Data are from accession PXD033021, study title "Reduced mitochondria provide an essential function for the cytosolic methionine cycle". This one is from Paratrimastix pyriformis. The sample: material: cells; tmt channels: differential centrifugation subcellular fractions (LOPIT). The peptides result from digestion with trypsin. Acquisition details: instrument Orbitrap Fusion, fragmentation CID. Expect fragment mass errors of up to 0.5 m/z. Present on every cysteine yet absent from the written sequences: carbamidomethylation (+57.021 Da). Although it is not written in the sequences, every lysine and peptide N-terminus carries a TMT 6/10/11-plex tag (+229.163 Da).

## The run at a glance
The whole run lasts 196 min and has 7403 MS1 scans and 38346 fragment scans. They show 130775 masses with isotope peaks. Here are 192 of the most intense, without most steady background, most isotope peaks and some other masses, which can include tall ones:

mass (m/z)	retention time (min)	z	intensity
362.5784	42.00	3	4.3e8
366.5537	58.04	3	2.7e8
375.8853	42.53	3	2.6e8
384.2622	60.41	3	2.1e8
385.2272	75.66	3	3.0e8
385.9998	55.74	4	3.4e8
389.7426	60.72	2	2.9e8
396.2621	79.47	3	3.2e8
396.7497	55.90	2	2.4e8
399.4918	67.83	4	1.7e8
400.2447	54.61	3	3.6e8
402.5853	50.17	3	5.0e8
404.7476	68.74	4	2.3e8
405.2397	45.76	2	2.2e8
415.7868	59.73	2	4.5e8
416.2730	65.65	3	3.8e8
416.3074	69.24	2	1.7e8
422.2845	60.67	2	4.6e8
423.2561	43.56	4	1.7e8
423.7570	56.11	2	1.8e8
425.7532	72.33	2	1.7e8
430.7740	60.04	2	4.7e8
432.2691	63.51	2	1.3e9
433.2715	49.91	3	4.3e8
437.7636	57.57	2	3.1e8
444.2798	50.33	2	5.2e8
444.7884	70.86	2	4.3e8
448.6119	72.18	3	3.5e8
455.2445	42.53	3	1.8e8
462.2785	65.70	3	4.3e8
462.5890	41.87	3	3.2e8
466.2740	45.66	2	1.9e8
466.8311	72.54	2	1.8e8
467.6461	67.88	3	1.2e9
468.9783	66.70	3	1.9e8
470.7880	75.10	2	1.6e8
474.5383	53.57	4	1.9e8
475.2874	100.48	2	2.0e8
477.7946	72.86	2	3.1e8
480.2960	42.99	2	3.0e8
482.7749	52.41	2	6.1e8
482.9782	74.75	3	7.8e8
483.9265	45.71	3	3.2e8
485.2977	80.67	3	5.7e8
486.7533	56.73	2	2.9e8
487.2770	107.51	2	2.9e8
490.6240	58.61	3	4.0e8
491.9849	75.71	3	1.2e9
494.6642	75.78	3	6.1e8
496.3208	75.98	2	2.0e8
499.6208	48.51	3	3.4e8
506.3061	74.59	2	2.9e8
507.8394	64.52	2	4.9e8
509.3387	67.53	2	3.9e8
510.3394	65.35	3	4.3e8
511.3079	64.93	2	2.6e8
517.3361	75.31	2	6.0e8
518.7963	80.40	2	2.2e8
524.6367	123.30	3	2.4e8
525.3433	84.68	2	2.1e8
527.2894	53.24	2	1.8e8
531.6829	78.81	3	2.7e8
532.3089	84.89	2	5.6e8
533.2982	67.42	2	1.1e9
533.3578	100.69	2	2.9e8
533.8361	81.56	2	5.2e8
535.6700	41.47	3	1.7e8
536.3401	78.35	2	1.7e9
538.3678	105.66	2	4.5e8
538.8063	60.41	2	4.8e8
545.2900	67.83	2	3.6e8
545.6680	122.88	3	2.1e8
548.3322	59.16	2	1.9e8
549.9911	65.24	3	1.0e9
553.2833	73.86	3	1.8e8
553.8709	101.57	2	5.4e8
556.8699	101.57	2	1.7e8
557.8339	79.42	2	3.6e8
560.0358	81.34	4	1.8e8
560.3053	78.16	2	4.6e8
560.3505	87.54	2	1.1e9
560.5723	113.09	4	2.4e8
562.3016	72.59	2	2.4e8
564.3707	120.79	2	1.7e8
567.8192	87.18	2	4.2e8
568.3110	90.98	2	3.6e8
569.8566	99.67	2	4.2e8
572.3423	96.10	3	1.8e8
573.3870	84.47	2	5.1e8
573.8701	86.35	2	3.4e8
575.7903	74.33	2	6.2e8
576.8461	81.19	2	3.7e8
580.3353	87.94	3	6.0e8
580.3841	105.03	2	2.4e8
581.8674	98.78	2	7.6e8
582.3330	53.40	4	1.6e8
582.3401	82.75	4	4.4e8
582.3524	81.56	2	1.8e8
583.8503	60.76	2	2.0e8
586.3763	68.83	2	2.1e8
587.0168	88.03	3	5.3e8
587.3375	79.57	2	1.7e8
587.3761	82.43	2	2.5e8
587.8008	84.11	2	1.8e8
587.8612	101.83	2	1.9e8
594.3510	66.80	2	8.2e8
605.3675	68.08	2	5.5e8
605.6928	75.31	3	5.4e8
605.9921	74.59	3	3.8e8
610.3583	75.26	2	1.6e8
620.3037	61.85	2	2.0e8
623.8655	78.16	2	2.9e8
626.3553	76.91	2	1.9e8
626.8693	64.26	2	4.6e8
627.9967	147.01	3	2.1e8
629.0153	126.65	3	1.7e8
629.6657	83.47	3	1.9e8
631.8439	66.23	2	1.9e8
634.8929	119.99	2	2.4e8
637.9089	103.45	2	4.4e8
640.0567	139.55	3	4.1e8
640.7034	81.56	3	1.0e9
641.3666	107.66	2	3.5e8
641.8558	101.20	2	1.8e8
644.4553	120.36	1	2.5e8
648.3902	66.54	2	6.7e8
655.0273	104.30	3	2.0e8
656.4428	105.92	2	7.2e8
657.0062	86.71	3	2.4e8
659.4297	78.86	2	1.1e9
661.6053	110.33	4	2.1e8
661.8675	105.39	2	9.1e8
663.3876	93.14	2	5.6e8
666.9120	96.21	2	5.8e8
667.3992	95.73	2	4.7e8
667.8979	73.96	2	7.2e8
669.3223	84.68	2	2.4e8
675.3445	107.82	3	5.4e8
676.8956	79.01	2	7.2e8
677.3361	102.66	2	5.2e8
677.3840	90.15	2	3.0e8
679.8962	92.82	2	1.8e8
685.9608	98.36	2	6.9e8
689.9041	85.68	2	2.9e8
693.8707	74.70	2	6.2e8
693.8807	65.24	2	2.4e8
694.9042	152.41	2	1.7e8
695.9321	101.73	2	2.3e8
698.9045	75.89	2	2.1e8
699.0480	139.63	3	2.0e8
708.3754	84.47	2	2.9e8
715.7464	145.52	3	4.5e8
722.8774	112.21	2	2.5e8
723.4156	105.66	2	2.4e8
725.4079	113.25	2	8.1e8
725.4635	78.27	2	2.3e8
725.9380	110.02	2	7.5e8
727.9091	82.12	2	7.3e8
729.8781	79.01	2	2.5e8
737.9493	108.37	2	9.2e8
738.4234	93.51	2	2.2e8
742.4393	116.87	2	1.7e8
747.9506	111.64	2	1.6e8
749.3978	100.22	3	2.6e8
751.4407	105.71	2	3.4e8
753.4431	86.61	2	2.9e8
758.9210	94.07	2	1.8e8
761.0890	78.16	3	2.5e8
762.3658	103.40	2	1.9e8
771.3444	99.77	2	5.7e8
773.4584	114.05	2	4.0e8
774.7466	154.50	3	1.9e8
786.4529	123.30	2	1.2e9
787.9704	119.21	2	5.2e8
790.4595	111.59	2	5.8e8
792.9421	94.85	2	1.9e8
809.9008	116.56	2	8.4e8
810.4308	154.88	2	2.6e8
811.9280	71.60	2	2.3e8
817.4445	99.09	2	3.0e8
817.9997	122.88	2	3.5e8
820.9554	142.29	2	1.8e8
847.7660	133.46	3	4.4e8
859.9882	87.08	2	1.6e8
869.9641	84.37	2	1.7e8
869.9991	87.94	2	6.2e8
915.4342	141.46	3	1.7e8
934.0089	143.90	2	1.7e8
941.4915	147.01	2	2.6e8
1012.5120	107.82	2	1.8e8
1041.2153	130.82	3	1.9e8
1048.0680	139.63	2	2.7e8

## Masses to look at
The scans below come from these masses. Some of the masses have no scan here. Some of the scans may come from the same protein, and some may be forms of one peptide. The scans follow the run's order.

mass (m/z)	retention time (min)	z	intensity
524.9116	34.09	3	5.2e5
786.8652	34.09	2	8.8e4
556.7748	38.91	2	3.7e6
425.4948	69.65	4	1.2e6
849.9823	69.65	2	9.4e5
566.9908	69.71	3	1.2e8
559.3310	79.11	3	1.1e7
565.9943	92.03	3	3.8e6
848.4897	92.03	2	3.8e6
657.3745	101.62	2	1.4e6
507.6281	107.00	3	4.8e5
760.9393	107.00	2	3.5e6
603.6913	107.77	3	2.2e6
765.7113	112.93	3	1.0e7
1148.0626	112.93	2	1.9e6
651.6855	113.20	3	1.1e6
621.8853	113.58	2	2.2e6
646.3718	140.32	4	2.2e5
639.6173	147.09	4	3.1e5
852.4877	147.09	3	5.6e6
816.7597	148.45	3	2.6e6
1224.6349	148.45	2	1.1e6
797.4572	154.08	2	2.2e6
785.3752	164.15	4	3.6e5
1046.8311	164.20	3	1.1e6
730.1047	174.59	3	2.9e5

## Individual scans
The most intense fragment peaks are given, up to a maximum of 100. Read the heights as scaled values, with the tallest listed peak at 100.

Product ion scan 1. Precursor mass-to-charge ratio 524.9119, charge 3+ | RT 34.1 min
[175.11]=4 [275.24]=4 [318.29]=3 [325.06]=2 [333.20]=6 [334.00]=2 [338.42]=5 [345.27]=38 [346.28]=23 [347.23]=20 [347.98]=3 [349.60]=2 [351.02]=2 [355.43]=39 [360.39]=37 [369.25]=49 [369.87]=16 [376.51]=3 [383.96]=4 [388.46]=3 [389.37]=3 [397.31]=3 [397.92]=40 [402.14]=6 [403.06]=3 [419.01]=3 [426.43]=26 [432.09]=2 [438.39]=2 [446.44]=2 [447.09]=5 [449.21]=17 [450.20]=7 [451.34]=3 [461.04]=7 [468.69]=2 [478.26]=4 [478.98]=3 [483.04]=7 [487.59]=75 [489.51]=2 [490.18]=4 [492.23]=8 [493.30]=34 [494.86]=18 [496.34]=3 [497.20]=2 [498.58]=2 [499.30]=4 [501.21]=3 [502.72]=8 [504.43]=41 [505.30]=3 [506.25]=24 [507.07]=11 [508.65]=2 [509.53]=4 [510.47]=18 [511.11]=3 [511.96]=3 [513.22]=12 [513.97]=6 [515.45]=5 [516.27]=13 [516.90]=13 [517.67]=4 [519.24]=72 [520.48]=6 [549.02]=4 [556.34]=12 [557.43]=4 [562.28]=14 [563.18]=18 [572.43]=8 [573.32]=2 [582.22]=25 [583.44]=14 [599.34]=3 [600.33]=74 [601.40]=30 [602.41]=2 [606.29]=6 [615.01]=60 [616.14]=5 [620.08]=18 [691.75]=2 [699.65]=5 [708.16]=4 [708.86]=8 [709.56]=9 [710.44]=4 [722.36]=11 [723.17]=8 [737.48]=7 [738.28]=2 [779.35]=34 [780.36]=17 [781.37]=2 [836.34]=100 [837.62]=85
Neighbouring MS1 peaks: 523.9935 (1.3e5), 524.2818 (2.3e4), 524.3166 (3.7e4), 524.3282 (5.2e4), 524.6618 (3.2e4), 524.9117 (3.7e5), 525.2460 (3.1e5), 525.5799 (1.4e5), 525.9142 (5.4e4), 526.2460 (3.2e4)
Call: DGPTHGGCLNCR (99%)
Ion assignments: 175.11 = y1, 345.27 = b1, 369.25 = b5^2+, 397.92 = b6^2+, 402.14 = b2, 426.43 = b7^2+, 449.21 = y3, 487.59 = y8^2+, 499.30 = b3, 506.25 = b8^2+, 519.24 = precursor-H2O^3+, 562.28 = y4, 563.18 = b9^2+, 582.22 = b4-H2O, 600.33 = b4, 601.40 = b4 isotope, 615.01 = y11^2+, 620.08 = b10^2+, 722.36 = y5, 737.48 = b5, 779.35 = y6, 780.36 = y6 isotope, 836.34 = y7

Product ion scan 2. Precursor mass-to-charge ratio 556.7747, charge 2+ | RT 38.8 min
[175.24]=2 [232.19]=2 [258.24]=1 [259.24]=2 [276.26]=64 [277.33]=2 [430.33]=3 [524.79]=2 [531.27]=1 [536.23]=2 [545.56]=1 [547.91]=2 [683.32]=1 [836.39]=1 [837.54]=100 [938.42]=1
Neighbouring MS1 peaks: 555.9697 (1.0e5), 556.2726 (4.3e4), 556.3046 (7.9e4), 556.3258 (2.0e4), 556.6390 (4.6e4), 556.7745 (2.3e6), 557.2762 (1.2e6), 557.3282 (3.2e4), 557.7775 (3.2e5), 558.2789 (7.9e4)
Call: AEEYDTR (85%) / anything else (15%)
Ion assignments: 175.24 = y1, 259.24 = y2-NH3, 276.26 = y2, 430.33 = b2, 536.23 = y4-H2O, 547.91 = precursor-H2O^2+, 837.54 = b5, 938.42 = b6

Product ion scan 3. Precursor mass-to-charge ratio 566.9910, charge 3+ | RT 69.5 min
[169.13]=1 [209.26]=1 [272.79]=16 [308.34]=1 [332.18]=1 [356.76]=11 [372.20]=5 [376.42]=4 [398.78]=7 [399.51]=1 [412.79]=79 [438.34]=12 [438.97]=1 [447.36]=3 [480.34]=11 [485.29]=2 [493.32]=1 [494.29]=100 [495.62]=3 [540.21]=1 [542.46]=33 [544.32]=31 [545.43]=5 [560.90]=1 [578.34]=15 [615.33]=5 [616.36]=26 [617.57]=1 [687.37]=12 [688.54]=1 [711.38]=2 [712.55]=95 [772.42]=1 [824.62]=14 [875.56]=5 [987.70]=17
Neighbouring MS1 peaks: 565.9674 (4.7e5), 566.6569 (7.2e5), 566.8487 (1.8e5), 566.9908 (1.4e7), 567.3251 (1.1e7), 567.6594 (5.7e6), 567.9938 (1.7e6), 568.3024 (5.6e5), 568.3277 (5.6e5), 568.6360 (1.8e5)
Call: TGLDAHYPAPAK (99%)
Ion assignments: 272.79 = y3^2+, 356.76 = y5^2+, 376.42 = y1, 412.79 = b6^2+, 438.34 = y6^2+ or y10^3+, 447.36 = y2, 494.29 = b7^2+, 542.46 = y8^2+, 544.32 = y3, 545.43 = y3 isotope, 578.34 = b9^2+, 615.33 = y4, 616.36 = b4, 687.37 = b5, 688.54 = b5 isotope, 712.55 = y5, 824.62 = b6, 875.56 = y6, 987.70 = b7

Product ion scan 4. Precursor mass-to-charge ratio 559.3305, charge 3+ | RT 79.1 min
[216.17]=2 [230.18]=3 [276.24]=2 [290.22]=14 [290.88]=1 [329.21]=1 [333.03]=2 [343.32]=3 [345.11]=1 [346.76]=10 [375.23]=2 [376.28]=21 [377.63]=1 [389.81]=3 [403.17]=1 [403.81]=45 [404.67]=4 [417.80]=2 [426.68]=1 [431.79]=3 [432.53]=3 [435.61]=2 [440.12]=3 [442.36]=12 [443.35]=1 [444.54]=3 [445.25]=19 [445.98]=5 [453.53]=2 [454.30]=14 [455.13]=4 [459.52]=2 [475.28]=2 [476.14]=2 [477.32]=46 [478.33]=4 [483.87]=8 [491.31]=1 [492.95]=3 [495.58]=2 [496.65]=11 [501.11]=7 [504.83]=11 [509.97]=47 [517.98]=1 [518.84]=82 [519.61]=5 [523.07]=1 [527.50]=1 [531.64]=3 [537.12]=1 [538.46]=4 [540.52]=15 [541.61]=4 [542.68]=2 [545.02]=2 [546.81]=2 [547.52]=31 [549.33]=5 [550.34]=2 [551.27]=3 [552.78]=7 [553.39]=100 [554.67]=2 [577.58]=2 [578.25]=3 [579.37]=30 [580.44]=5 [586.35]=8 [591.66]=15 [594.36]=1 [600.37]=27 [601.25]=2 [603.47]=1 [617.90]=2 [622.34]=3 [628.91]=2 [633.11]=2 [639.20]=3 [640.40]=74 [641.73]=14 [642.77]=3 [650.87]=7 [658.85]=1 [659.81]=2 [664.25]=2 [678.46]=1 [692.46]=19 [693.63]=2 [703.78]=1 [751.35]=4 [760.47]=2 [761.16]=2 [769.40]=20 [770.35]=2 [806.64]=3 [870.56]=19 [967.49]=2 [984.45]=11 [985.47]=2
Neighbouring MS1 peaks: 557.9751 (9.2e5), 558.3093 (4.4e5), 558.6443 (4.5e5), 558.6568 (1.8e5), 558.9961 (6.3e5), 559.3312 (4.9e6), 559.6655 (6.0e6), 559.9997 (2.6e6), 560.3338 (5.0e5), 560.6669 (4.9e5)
Call: LVHINTEYTK (99%)
Ion assignments: 290.22 = b3^2+, 343.32 = b1, 346.76 = b4^2+, 376.28 = y1, 403.81 = b5^2+, 442.36 = b2, 443.35 = b2 isotope, 445.25 = b6-H2O^2+ or y9^3+, 454.30 = b6^2+, 477.32 = y2, 478.33 = y2 isotope, 492.95 = y6^2+, 509.97 = b7-H2O^2+, 518.84 = b7^2+, 540.52 = y7-H2O^2+, 549.33 = y7^2+, 553.39 = precursor-H2O^3+, 579.37 = b3, 580.44 = b3 isotope, 600.37 = b8^2+, 622.34 = y3-H2O, 640.40 = y3, 650.87 = b9^2+, 692.46 = b4, 693.63 = b4 isotope, 769.40 = y4, 770.35 = y4 isotope, 806.64 = b5, 870.56 = y5, 984.45 = y6, 985.47 = y6 isotope

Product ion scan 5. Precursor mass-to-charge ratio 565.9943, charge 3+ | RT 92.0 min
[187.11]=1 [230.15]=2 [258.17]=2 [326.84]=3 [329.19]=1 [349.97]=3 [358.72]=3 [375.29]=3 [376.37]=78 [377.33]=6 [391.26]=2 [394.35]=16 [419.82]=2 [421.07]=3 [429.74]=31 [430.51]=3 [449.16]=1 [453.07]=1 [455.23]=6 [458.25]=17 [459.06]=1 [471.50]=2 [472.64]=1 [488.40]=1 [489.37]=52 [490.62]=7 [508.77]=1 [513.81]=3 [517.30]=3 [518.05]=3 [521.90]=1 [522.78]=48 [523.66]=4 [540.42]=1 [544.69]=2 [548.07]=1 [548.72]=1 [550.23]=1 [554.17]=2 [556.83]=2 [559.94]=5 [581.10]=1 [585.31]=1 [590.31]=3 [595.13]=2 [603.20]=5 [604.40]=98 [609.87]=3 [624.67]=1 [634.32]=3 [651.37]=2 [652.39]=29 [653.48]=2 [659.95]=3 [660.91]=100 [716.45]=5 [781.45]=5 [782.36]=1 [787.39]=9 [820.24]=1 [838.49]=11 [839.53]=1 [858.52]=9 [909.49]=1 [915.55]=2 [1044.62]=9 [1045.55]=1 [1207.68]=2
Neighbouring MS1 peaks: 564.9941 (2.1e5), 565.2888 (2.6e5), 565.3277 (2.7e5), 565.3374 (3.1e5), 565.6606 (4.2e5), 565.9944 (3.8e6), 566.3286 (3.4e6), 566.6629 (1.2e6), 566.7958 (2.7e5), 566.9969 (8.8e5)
Call: GSAGTLAAGEYLK (99%)
Ion assignments: 326.84 = y3^2+, 358.72 = b6^2+, 376.37 = y1, 377.33 = y1 isotope, 391.26 = y4^2+, 394.35 = b7^2+, 419.82 = y5^2+, 429.74 = b8^2+, 455.23 = y6^2+, 458.25 = b9^2+, 489.37 = y2, 513.81 = b10-H2O^2+, 522.78 = b10^2+, 603.20 = b5, 604.40 = b11^2+, 634.32 = y3-H2O, 652.39 = y3, 653.48 = y3 isotope, 660.91 = b12^2+, 716.45 = b6, 781.45 = y4, 782.36 = y4 isotope, 787.39 = b7, 838.49 = y5, 839.53 = y5 isotope, 858.52 = b8, 909.49 = y6, 915.55 = b9, 1044.62 = b10, 1045.55 = b10 isotope

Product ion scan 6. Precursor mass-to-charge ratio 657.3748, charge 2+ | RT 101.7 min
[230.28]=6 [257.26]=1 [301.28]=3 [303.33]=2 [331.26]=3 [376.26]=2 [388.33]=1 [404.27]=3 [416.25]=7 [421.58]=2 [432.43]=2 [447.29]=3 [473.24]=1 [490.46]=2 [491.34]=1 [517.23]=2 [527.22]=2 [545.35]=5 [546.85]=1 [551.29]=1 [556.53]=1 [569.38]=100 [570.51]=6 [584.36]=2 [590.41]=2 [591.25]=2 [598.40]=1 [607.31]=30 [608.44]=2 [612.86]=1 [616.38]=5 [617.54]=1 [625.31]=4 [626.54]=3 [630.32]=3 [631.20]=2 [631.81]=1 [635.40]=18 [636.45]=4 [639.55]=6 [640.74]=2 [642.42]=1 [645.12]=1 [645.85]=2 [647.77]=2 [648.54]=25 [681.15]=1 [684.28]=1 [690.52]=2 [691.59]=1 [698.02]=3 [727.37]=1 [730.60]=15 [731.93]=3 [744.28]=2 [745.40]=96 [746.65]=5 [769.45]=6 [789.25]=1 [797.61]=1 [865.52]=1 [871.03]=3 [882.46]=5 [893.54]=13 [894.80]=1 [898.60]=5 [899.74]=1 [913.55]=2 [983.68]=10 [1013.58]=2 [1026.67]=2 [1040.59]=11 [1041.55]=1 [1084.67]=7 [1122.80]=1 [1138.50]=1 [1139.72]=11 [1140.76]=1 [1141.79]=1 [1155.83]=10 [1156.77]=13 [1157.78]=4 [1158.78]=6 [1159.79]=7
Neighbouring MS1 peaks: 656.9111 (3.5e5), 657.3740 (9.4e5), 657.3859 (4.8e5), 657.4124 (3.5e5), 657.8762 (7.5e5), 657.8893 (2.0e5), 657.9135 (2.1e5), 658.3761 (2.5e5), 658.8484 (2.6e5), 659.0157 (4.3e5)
Call: TTLANYFVR (99%)
Ion assignments: 331.26 = b1, 432.43 = b2, 545.35 = b3, 616.38 = b4, 617.54 = b4 isotope, 648.54 = precursor-H2O^2+, 730.60 = b5, 769.45 = y6, 882.46 = y7, 893.54 = b6, 983.68 = y8, 1040.59 = b7, 1041.55 = b7 isotope, 1139.72 = b8, 1140.76 = b8 isotope

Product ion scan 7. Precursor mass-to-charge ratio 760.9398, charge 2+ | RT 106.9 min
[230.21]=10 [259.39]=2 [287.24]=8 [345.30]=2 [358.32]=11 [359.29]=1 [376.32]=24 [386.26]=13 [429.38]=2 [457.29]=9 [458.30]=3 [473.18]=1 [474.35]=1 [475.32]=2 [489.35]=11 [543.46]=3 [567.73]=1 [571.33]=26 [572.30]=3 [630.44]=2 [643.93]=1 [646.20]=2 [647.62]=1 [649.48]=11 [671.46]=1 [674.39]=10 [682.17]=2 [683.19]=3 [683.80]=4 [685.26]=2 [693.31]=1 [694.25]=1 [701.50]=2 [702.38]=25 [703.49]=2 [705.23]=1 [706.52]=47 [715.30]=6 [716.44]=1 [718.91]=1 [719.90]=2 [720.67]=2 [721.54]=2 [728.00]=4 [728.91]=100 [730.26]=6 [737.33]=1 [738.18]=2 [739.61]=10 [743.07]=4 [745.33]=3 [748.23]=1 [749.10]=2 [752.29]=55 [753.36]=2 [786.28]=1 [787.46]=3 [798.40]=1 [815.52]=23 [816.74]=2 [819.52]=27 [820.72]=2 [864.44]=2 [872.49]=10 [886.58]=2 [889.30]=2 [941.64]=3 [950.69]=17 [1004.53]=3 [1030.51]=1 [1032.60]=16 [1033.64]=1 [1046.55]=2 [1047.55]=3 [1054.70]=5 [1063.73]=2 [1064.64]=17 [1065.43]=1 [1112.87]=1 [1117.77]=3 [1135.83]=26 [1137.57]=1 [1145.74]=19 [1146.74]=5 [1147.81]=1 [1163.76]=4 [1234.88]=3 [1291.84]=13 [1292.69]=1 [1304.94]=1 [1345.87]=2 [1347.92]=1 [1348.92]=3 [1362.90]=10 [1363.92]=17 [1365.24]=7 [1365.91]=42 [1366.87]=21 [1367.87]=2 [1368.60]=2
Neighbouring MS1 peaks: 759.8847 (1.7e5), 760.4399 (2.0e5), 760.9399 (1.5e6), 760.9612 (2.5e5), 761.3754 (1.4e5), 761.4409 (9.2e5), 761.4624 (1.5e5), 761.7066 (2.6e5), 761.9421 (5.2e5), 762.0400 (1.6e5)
Call: GVANMLGCIK (99%)
Ion assignments: 259.39 = a1, 287.24 = b1, 358.32 = a2 or y1-H2O, 376.32 = y1, 386.26 = b2, 429.38 = a3, 457.29 = b3, 458.30 = b3 isotope, 489.35 = y2, 543.46 = a4, 571.33 = b4, 572.30 = b4 isotope, 649.48 = y3, 674.39 = a5, 702.38 = b5, 703.49 = b5 isotope, 706.52 = y4, 752.29 = precursor-H2O^2+, 787.46 = a6, 815.52 = b6, 819.52 = y5, 820.72 = y5 isotope, 872.49 = b7, 950.69 = y6, 1004.53 = a8, 1032.60 = b8, 1033.64 = b8 isotope, 1046.55 = y7-H2O, 1047.55 = y7-NH3, 1064.64 = y7, 1135.83 = y8, 1145.74 = b9, 1146.74 = b9 isotope, 1234.88 = y9

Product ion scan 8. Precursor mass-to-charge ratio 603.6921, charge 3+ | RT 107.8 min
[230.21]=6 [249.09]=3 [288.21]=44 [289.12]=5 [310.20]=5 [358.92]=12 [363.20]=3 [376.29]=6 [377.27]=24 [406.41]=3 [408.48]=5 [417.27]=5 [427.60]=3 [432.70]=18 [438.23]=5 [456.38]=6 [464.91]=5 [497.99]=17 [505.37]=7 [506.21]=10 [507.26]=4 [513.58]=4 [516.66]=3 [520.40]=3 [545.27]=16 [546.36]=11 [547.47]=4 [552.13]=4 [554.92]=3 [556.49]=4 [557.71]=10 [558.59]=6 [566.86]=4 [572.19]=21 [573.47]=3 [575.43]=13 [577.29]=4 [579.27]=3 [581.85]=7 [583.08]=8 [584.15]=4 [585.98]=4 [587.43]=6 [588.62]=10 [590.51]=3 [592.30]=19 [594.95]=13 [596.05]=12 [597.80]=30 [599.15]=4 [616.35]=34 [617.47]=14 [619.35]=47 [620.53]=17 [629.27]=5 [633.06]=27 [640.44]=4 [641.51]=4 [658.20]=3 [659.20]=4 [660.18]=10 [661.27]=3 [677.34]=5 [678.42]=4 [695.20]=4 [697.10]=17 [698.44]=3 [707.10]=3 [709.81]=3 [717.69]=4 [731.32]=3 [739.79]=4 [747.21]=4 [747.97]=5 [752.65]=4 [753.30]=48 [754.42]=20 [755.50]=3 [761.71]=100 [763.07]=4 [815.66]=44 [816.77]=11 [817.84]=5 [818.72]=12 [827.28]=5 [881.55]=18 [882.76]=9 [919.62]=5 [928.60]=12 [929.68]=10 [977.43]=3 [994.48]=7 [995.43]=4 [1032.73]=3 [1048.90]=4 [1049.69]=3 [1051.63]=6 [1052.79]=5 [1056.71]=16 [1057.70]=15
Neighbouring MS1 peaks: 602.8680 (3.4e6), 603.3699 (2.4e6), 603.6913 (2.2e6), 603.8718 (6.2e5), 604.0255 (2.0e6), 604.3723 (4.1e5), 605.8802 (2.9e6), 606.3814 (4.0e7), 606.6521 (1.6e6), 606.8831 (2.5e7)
Call: YLIPVLQHAQEIR (99%)
Ion assignments: 288.21 = y2, 358.92 = b4^2+, 377.27 = y6^2+, 417.27 = y3, 497.99 = y8^2+, 506.21 = b2, 507.26 = b2 isotope, 545.27 = y4, 616.35 = y5, 617.47 = y5 isotope, 619.35 = b3, 620.53 = b3 isotope, 633.06 = b9^2+, 697.10 = b10^2+, 698.44 = b4-H2O, 753.30 = y6, 754.42 = y6 isotope, 761.71 = b11^2+, 815.66 = b5, 816.77 = b5 isotope, 881.55 = y7, 928.60 = b6, 994.48 = y8, 995.43 = y8 isotope, 1056.71 = b7

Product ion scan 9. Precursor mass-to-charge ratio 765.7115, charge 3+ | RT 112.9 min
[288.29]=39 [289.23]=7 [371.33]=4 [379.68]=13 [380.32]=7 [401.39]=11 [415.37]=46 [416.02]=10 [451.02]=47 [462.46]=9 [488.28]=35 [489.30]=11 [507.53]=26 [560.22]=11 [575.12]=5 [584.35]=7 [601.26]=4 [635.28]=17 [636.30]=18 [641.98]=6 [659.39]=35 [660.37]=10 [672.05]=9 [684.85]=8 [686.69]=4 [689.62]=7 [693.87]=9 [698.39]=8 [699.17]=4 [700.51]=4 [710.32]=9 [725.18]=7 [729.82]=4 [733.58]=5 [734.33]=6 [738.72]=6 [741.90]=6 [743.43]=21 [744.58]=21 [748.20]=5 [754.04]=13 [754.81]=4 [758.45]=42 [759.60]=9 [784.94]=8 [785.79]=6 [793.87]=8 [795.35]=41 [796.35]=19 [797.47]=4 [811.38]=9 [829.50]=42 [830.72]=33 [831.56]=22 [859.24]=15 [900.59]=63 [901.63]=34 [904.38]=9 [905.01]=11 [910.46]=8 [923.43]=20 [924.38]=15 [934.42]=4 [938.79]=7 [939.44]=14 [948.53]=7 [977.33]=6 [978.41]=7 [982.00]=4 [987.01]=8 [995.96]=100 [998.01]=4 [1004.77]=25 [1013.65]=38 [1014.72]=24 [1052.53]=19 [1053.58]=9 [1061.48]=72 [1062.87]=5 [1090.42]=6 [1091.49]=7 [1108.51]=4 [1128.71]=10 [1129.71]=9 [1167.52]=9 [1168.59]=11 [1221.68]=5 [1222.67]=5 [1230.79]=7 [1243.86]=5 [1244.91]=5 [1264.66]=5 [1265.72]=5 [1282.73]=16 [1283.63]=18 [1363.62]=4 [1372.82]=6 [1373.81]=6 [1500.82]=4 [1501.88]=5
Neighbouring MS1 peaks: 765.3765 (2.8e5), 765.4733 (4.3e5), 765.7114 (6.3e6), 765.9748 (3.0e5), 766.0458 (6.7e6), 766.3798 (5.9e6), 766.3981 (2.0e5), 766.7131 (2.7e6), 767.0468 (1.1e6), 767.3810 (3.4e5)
Call: NTDVVAALDDEQCM(+15.99)SIIR (99%)
Ion assignments: 288.29 = y2, 401.39 = y3, 415.37 = b6^2+, 451.02 = b7^2+, 462.46 = y7^2+, 488.28 = y4, 489.30 = y4 isotope, 560.22 = b3, 584.35 = y9^2+, 635.28 = y5, 641.98 = y10^2+, 659.39 = b4, 660.37 = b4 isotope, 698.39 = y11^2+, 741.90 = b12-H2O^2+, 758.45 = b5, 759.60 = b5 isotope, 795.35 = y6, 796.35 = y6 isotope, 829.50 = b6, 900.59 = b7, 901.63 = b7 isotope, 904.38 = b14^2+, 923.43 = y7, 1004.77 = b16^2+, 1013.65 = b8, 1014.72 = b8 isotope, 1052.53 = y8, 1053.58 = y8 isotope, 1061.48 = b17^2+, 1128.71 = b9, 1167.52 = y9, 1372.82 = b11, 1373.81 = b11 isotope, 1500.82 = b12, 1501.88 = b12 isotope

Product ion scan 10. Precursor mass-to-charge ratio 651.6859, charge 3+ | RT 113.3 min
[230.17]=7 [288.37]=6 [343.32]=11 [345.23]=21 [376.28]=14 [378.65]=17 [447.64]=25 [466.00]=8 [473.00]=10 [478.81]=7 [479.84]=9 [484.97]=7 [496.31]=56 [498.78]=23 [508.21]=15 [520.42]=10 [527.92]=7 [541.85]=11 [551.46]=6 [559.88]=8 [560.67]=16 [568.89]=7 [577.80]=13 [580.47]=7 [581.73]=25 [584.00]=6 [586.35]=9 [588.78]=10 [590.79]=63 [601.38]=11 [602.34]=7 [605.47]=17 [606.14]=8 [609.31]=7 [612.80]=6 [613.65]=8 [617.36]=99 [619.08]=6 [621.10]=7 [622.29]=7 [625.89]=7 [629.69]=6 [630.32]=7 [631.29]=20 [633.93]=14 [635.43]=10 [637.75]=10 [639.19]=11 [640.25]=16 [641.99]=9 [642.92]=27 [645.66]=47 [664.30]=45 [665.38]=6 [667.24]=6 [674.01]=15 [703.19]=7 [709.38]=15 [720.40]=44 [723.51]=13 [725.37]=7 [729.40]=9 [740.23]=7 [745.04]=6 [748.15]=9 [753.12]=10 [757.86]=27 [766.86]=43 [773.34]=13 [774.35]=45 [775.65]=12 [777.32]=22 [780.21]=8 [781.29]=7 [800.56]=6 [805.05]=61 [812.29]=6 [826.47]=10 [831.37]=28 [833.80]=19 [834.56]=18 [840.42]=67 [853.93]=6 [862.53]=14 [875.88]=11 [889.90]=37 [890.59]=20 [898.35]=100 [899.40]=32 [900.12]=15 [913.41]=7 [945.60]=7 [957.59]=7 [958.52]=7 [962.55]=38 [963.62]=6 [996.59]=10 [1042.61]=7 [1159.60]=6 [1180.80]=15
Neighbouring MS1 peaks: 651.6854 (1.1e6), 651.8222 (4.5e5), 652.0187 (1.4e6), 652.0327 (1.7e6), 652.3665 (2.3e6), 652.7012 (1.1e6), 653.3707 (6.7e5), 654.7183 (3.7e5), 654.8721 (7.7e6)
Call: DLFDRDQGIGVSFVR (99%)
Ion assignments: 345.23 = b1, 496.31 = b6^2+, 508.21 = y4, 588.78 = b8^2+, 605.47 = b3, 617.36 = y11^2+, 664.30 = y6, 665.38 = y6 isotope, 674.01 = b10^2+, 720.40 = b4, 723.51 = b11^2+, 757.86 = b12-H2O^2+, 766.86 = b12^2+, 777.32 = y7, 805.05 = y14^2+, 840.42 = b13^2+, 889.90 = b14^2+, 962.55 = y9, 963.62 = y9 isotope, 1159.60 = b8-NH3

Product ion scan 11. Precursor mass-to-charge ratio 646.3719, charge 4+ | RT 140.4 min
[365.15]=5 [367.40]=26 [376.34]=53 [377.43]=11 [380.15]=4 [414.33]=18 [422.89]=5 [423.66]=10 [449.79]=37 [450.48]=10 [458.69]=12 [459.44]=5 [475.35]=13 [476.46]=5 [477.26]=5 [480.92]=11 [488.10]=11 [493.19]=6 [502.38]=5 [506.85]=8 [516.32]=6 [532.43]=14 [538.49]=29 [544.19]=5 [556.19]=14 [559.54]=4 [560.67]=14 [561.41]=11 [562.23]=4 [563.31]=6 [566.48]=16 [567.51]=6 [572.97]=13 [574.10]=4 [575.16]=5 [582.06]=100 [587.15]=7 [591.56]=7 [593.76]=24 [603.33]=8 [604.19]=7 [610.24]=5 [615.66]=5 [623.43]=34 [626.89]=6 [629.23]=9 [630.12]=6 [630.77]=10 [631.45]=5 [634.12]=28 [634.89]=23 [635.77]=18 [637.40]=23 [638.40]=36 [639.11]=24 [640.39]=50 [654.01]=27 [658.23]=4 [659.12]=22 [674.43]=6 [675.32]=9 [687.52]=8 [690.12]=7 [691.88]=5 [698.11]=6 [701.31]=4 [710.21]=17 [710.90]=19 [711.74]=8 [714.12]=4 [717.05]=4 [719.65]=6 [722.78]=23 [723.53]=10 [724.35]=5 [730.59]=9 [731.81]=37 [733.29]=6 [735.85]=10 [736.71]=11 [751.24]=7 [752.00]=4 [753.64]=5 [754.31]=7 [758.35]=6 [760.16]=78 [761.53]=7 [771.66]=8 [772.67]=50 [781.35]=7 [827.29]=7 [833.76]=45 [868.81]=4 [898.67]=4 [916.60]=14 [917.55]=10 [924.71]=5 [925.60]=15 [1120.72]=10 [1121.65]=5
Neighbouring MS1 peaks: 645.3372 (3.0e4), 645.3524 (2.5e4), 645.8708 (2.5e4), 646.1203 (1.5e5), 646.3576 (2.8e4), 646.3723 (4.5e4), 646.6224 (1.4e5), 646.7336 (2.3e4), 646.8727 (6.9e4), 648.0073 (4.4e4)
Call: TGAGLESAFGWLSDNLKK picked at isotope +1 (99%)
Ion assignments: 367.40 = y2^2+, 376.34 = y1, 377.43 = y1 isotope, 480.92 = y4^2+, 516.32 = b4, 532.43 = b9^2+, 538.49 = y5^2+, 556.19 = y10^3+, 560.67 = b10^2+, 582.06 = y6^2+, 629.23 = b5, 638.40 = y7^2+, 654.01 = b11^2+, 758.35 = b6, 760.16 = y9^2+, 833.76 = y10^2+, 1120.72 = b10, 1121.65 = b10 isotope

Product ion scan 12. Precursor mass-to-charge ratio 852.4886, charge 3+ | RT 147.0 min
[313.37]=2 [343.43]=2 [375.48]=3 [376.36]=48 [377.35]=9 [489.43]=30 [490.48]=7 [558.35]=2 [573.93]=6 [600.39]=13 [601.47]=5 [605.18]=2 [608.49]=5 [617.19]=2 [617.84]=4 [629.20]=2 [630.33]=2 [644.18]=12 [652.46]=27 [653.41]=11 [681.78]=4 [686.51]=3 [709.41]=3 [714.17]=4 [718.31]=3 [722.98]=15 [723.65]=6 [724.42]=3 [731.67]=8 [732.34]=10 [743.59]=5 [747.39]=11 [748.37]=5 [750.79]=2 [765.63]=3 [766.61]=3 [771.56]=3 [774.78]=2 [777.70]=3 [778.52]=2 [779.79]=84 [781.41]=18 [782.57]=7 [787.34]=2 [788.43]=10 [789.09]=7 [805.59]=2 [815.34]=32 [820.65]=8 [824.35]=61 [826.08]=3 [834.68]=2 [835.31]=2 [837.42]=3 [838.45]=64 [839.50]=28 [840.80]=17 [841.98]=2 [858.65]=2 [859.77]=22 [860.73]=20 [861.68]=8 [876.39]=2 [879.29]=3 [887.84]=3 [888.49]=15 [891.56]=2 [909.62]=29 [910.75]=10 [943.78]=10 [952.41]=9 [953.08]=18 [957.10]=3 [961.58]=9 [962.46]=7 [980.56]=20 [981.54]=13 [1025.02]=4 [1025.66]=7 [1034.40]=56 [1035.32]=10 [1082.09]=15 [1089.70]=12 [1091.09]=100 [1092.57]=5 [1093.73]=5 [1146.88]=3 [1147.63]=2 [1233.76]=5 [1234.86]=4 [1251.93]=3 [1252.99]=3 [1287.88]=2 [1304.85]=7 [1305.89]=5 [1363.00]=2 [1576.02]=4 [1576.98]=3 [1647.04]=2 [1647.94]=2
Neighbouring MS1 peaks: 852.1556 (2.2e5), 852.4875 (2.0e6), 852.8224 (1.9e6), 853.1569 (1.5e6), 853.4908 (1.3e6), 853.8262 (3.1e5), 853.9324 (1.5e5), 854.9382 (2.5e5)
Against scan 5, the neutral mass is about 859.48 Da heavier. The peaks in common include scan 5's y1, y2, y3, y4, y5 and y6. Shifted by that mass, divided by the ion's charge: that scan's b6 to 1576.02 (b14 here), b6^2+ to 788.43 (b14^2+ here), b7 to 1647.04 (b15 here), b7^2+ to 824.35 (b15^2+ here), b8^2+ to 859.77 (b16^2+ here).
Call: LSGIFLTQGSAGTLAAGEYLK (99%)
Ion assignments: 343.43 = b1, 376.36 = y1, 377.35 = y1 isotope, 489.43 = y2, 490.48 = y2 isotope, 600.39 = b4, 601.47 = b4 isotope, 644.18 = b11-H2O^2+, 652.46 = y3, 653.41 = y3 isotope, 722.98 = b13-H2O^2+, 732.34 = b13^2+, 747.39 = b5, 748.37 = b5 isotope, 779.79 = b14-H2O^2+, 781.41 = y4, 782.57 = y4 isotope, 788.43 = b14^2+, 815.34 = b15-H2O^2+, 824.35 = b15^2+, 838.45 = y5, 839.50 = y5 isotope, 859.77 = b16^2+, 888.49 = b17^2+, 891.56 = y6-H2O, 909.62 = y6, 910.75 = y6 isotope, 943.78 = b18-H2O^2+, 952.41 = b18^2+, 961.58 = b7, 962.46 = b7 isotope, 980.56 = y7, 981.54 = y7 isotope, 1034.40 = b19^2+, 1089.70 = b8, 1091.09 = b20^2+, 1233.76 = b10, 1234.86 = b10 isotope, 1304.85 = b11, 1305.89 = b11 isotope, 1576.02 = b14, 1576.98 = b14 isotope, 1647.04 = b15, 1647.94 = b15 isotope

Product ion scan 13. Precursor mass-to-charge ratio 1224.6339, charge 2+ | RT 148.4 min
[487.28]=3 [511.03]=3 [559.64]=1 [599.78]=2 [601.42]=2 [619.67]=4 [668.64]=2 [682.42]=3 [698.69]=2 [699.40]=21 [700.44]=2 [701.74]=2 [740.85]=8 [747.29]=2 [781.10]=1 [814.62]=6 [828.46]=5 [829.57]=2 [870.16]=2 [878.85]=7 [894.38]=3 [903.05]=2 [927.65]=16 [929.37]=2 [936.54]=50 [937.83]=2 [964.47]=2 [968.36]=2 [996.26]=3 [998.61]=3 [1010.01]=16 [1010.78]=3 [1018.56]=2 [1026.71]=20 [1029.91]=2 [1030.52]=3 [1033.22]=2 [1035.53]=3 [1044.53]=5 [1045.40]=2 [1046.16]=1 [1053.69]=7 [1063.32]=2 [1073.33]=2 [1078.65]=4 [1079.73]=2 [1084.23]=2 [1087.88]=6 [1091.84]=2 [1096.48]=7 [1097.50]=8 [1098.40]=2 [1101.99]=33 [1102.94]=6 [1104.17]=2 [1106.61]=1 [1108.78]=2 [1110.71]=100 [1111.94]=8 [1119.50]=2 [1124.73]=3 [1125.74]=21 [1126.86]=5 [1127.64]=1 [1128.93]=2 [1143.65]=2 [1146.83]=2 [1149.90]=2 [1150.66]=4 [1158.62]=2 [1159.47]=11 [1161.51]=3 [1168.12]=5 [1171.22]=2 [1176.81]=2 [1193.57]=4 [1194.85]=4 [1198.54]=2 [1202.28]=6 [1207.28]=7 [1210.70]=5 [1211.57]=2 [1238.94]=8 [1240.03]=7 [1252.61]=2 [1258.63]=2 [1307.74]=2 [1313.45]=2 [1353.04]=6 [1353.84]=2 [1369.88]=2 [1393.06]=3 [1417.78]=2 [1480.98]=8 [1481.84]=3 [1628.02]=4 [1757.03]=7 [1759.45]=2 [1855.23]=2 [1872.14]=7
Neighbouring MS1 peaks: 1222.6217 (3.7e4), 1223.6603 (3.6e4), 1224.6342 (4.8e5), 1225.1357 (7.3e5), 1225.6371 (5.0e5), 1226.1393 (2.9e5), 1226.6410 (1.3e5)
Call: TRPDEVVVLNQFEDFSNPL (99%)
Ion assignments: 682.42 = b4-NH3, 699.40 = b4, 700.44 = b4 isotope, 828.46 = b5, 829.57 = b5 isotope, 927.65 = b6, 936.54 = b14^2+, 998.61 = a7, 1010.01 = b15^2+, 1026.71 = b7, 1078.65 = y9-H2O, 1079.73 = y9-H2O isotope, 1108.78 = b8-NH3, 1110.71 = b17^2+, 1125.74 = b8, 1126.86 = b8 isotope, 1159.47 = b18^2+, 1193.57 = y10-NH3, 1210.70 = y10, 1211.57 = y10 isotope, 1238.94 = b9, 1240.03 = b9 isotope, 1353.04 = b10, 1353.84 = b10 isotope, 1480.98 = b11, 1481.84 = b11 isotope, 1628.02 = b12, 1757.03 = b13, 1872.14 = b14

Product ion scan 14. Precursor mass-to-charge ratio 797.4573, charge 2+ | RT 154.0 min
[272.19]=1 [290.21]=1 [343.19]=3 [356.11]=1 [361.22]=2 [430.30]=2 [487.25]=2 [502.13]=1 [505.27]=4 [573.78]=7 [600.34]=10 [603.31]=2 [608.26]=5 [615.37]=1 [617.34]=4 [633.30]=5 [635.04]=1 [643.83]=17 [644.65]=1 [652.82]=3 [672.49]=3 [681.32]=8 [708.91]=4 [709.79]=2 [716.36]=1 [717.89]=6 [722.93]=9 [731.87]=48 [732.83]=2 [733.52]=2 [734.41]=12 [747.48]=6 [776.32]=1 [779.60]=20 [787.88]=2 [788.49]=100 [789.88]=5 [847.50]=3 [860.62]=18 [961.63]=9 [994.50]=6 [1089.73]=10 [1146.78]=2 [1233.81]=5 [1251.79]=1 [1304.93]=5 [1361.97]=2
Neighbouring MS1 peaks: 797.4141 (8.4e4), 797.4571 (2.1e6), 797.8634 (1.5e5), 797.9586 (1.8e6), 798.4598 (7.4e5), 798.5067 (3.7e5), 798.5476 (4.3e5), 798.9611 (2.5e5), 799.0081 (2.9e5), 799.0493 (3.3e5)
Compared with scan 12, the neutral mass is about 961.54 Da lighter. The peaks in common include that scan's b4, b5, b7, b8 and b11.
Call: LSGIFLTQGSAGTL (99%)
Ion assignments: 290.21 = y3, 361.22 = y4, 505.27 = y6, 600.34 = b4, 633.30 = y7, 734.41 = y8, 747.48 = b5, 788.49 = precursor-H2O^2+, 847.50 = y9, 860.62 = b6, 961.63 = b7, 994.50 = y10, 1089.73 = b8, 1304.93 = b11

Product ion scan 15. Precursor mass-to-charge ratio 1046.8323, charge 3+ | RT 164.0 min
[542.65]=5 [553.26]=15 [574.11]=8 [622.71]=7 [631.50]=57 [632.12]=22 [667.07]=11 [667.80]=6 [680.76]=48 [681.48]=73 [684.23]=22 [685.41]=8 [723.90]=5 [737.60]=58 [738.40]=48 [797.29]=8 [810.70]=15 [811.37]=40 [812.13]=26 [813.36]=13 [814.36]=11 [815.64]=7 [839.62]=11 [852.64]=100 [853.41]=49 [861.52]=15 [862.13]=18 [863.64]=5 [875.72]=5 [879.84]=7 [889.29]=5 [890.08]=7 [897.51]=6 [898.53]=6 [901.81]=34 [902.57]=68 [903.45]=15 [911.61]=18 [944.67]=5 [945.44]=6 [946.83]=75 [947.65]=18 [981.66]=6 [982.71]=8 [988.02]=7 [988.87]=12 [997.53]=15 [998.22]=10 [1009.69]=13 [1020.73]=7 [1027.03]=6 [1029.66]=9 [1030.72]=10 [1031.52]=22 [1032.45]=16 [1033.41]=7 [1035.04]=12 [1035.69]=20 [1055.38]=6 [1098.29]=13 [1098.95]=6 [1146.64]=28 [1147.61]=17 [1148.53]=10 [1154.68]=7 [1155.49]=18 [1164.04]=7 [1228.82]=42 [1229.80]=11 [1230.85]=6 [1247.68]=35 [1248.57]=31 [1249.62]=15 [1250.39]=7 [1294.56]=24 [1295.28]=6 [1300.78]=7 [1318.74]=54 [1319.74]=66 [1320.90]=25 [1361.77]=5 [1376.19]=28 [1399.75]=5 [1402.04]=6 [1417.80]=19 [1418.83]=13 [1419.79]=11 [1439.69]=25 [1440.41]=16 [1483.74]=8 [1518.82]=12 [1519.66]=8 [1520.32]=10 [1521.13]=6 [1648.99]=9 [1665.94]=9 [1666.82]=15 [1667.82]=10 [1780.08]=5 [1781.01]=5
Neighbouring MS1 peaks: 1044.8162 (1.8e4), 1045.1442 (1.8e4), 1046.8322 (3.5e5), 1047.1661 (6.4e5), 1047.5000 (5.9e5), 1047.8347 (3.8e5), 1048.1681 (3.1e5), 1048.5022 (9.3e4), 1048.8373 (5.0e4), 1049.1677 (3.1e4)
Call: LFEFNEHDVLFTVATDSMEMYQSR (99%)
Ion assignments: 553.26 = y4, 631.50 = b8^2+, 680.76 = b9^2+, 684.23 = y5, 685.41 = y5 isotope, 737.60 = b10^2+, 811.37 = b11^2+, 852.64 = b12-H2O^2+ or a5, 861.52 = b12^2+, 863.64 = b5-NH3, 890.08 = y15^2+, 944.67 = y7, 946.83 = b14^2+, 981.66 = a6, 1009.69 = b6, 1031.52 = y8, 1032.45 = y8 isotope, 1098.29 = b17^2+, 1146.64 = y9 or b7, 1154.68 = b18-H2O^2+, 1247.68 = y10, 1248.57 = y10 isotope, 1300.78 = y11-H2O, 1318.74 = y11, 1399.75 = y12-H2O, 1417.80 = y12, 1418.83 = y12 isotope, 1518.82 = y13, 1519.66 = y13 isotope, 1665.94 = y14

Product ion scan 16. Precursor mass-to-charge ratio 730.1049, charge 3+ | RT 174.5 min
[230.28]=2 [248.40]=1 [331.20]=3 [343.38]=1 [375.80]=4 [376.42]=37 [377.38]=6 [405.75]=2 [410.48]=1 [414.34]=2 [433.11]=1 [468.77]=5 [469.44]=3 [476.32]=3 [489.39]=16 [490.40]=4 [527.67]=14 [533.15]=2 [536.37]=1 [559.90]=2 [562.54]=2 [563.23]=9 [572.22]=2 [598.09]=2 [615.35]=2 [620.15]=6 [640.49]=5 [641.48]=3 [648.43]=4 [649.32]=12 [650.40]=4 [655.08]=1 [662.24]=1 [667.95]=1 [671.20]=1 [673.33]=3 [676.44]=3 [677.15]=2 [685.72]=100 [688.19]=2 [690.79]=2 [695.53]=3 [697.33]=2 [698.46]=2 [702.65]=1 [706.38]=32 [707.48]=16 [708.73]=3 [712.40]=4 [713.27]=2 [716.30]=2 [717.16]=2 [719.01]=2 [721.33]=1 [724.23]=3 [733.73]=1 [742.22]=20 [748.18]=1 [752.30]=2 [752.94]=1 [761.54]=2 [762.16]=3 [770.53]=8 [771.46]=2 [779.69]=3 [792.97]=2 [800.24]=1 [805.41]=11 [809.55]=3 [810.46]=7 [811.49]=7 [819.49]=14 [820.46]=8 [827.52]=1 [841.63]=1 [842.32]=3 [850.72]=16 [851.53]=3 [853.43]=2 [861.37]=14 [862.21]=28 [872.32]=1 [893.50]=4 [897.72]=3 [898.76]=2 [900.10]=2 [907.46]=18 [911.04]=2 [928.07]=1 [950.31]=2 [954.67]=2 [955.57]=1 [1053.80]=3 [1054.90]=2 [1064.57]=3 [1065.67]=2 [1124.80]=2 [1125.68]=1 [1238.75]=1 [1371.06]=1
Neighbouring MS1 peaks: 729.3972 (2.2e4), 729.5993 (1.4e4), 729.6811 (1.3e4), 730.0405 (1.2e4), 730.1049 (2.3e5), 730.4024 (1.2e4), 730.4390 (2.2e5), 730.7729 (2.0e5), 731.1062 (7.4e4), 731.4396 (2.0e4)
Relative to scan 7, the neutral mass is about 667.43 Da heavier. Shared peaks include that scan's y1, y2, y3, y4, y5 and y7. Moved by the same mass: that scan's b2 to 1053.80 (b9 here), b3 to 1124.80 (b10 here).
Call: LALLGISGVANMLGCIK (99%)
Ion assignments: 376.42 = y1, 377.38 = y1 isotope, 489.39 = y2, 490.40 = y2 isotope, 527.67 = b9^2+, 563.23 = b10^2+, 640.49 = b4, 641.48 = b4 isotope, 649.32 = y3, 650.40 = y3 isotope, 676.44 = b12-H2O^2+, 685.72 = b12^2+, 706.38 = y4, 707.48 = y4 isotope, 742.22 = b13^2+, 770.53 = b14^2+, 810.46 = b6, 819.49 = y5, 820.46 = y5 isotope, 850.72 = b15^2+, 897.72 = b7, 907.46 = b16^2+, 1053.80 = b9, 1054.90 = b9 isotope, 1064.57 = y7, 1065.67 = y7 isotope, 1124.80 = b10, 1125.68 = b10 isotope

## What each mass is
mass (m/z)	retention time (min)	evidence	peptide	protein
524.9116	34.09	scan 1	DGPTHGGCLNCR	Glycosyl hydrolase (A0ABQ8U760)
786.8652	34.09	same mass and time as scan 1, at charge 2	DGPTHGGCLNCR	Glycosyl hydrolase (A0ABQ8U760)
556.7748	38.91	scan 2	AEEYDTR	Trehalase (A0ABQ8UFV5)
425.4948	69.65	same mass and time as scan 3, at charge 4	TGLDAHYPAPAK	Trehalase (A0ABQ8UFV5)
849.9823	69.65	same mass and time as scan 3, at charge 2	TGLDAHYPAPAK	Trehalase (A0ABQ8UFV5)
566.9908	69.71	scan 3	TGLDAHYPAPAK	Trehalase (A0ABQ8UFV5)
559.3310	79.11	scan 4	LVHINTEYTK	Trehalase (A0ABQ8UFV5)
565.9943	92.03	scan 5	GSAGTLAAGEYLK	Trehalase (A0ABQ8UFV5)
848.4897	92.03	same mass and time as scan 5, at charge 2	GSAGTLAAGEYLK	Trehalase (A0ABQ8UFV5)
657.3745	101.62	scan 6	TTLANYFVR	Glycosyl hydrolase (A0ABQ8U760)
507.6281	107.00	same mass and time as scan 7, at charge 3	GVANMLGCIK	Trehalase (A0ABQ8UFV5)
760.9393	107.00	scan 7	GVANMLGCIK	Trehalase (A0ABQ8UFV5)
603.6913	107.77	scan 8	YLIPVLQHAQEIR	Glycosyl hydrolase (A0ABQ8U760)
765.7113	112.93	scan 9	NTDVVAALDDEQCM(+15.99)SIIR	Trehalase (A0ABQ8UFV5)
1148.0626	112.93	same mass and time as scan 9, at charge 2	NTDVVAALDDEQCM(+15.99)SIIR	Trehalase (A0ABQ8UFV5)
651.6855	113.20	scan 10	DLFDRDQGIGVSFVR	Glycosyl hydrolase (A0ABQ8U760)
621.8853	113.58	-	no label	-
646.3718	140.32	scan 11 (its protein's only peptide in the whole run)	TGAGLESAFGWLSDNLKK picked at isotope +1	ADP-ribosylation factor (A0ABQ8U7B7) (rests on one peptide)
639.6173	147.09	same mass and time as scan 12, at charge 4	LSGIFLTQGSAGTLAAGEYLK	Trehalase (A0ABQ8UFV5)
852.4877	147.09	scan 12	LSGIFLTQGSAGTLAAGEYLK	Trehalase (A0ABQ8UFV5)
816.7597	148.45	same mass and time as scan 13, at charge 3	TRPDEVVVLNQFEDFSNPL	Trehalase (A0ABQ8UFV5)
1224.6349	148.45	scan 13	TRPDEVVVLNQFEDFSNPL	Trehalase (A0ABQ8UFV5)
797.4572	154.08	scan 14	LSGIFLTQGSAGTL	Trehalase (A0ABQ8UFV5)
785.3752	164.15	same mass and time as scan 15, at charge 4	LFEFNEHDVLFTVATDSMEMYQSR	Trehalase (A0ABQ8UFV5)
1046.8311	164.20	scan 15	LFEFNEHDVLFTVATDSMEMYQSR	Trehalase (A0ABQ8UFV5)
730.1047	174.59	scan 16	LALLGISGVANMLGCIK	Trehalase (A0ABQ8UFV5)

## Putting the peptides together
- Scans 1, 6, 8 and 10: 4 peptides of Glycosyl hydrolase (PAPYR_11776, A0ABQ8U760). These scans cover residues 98-112, 147-159, 204-212 and 371-382 of its 489 residues.
- Scans 2, 3, 4, 5, 7, 9, 12, 13, 14, 15 and 16: 11 peptides of Trehalase (PAPYR_6111, A0ABQ8UFV5). These scans cover residues 774-792, 816-836, 881-898, 922-938, 942-965, 989-998, 1044-1050 and 1058-1069 of its 1071 residues.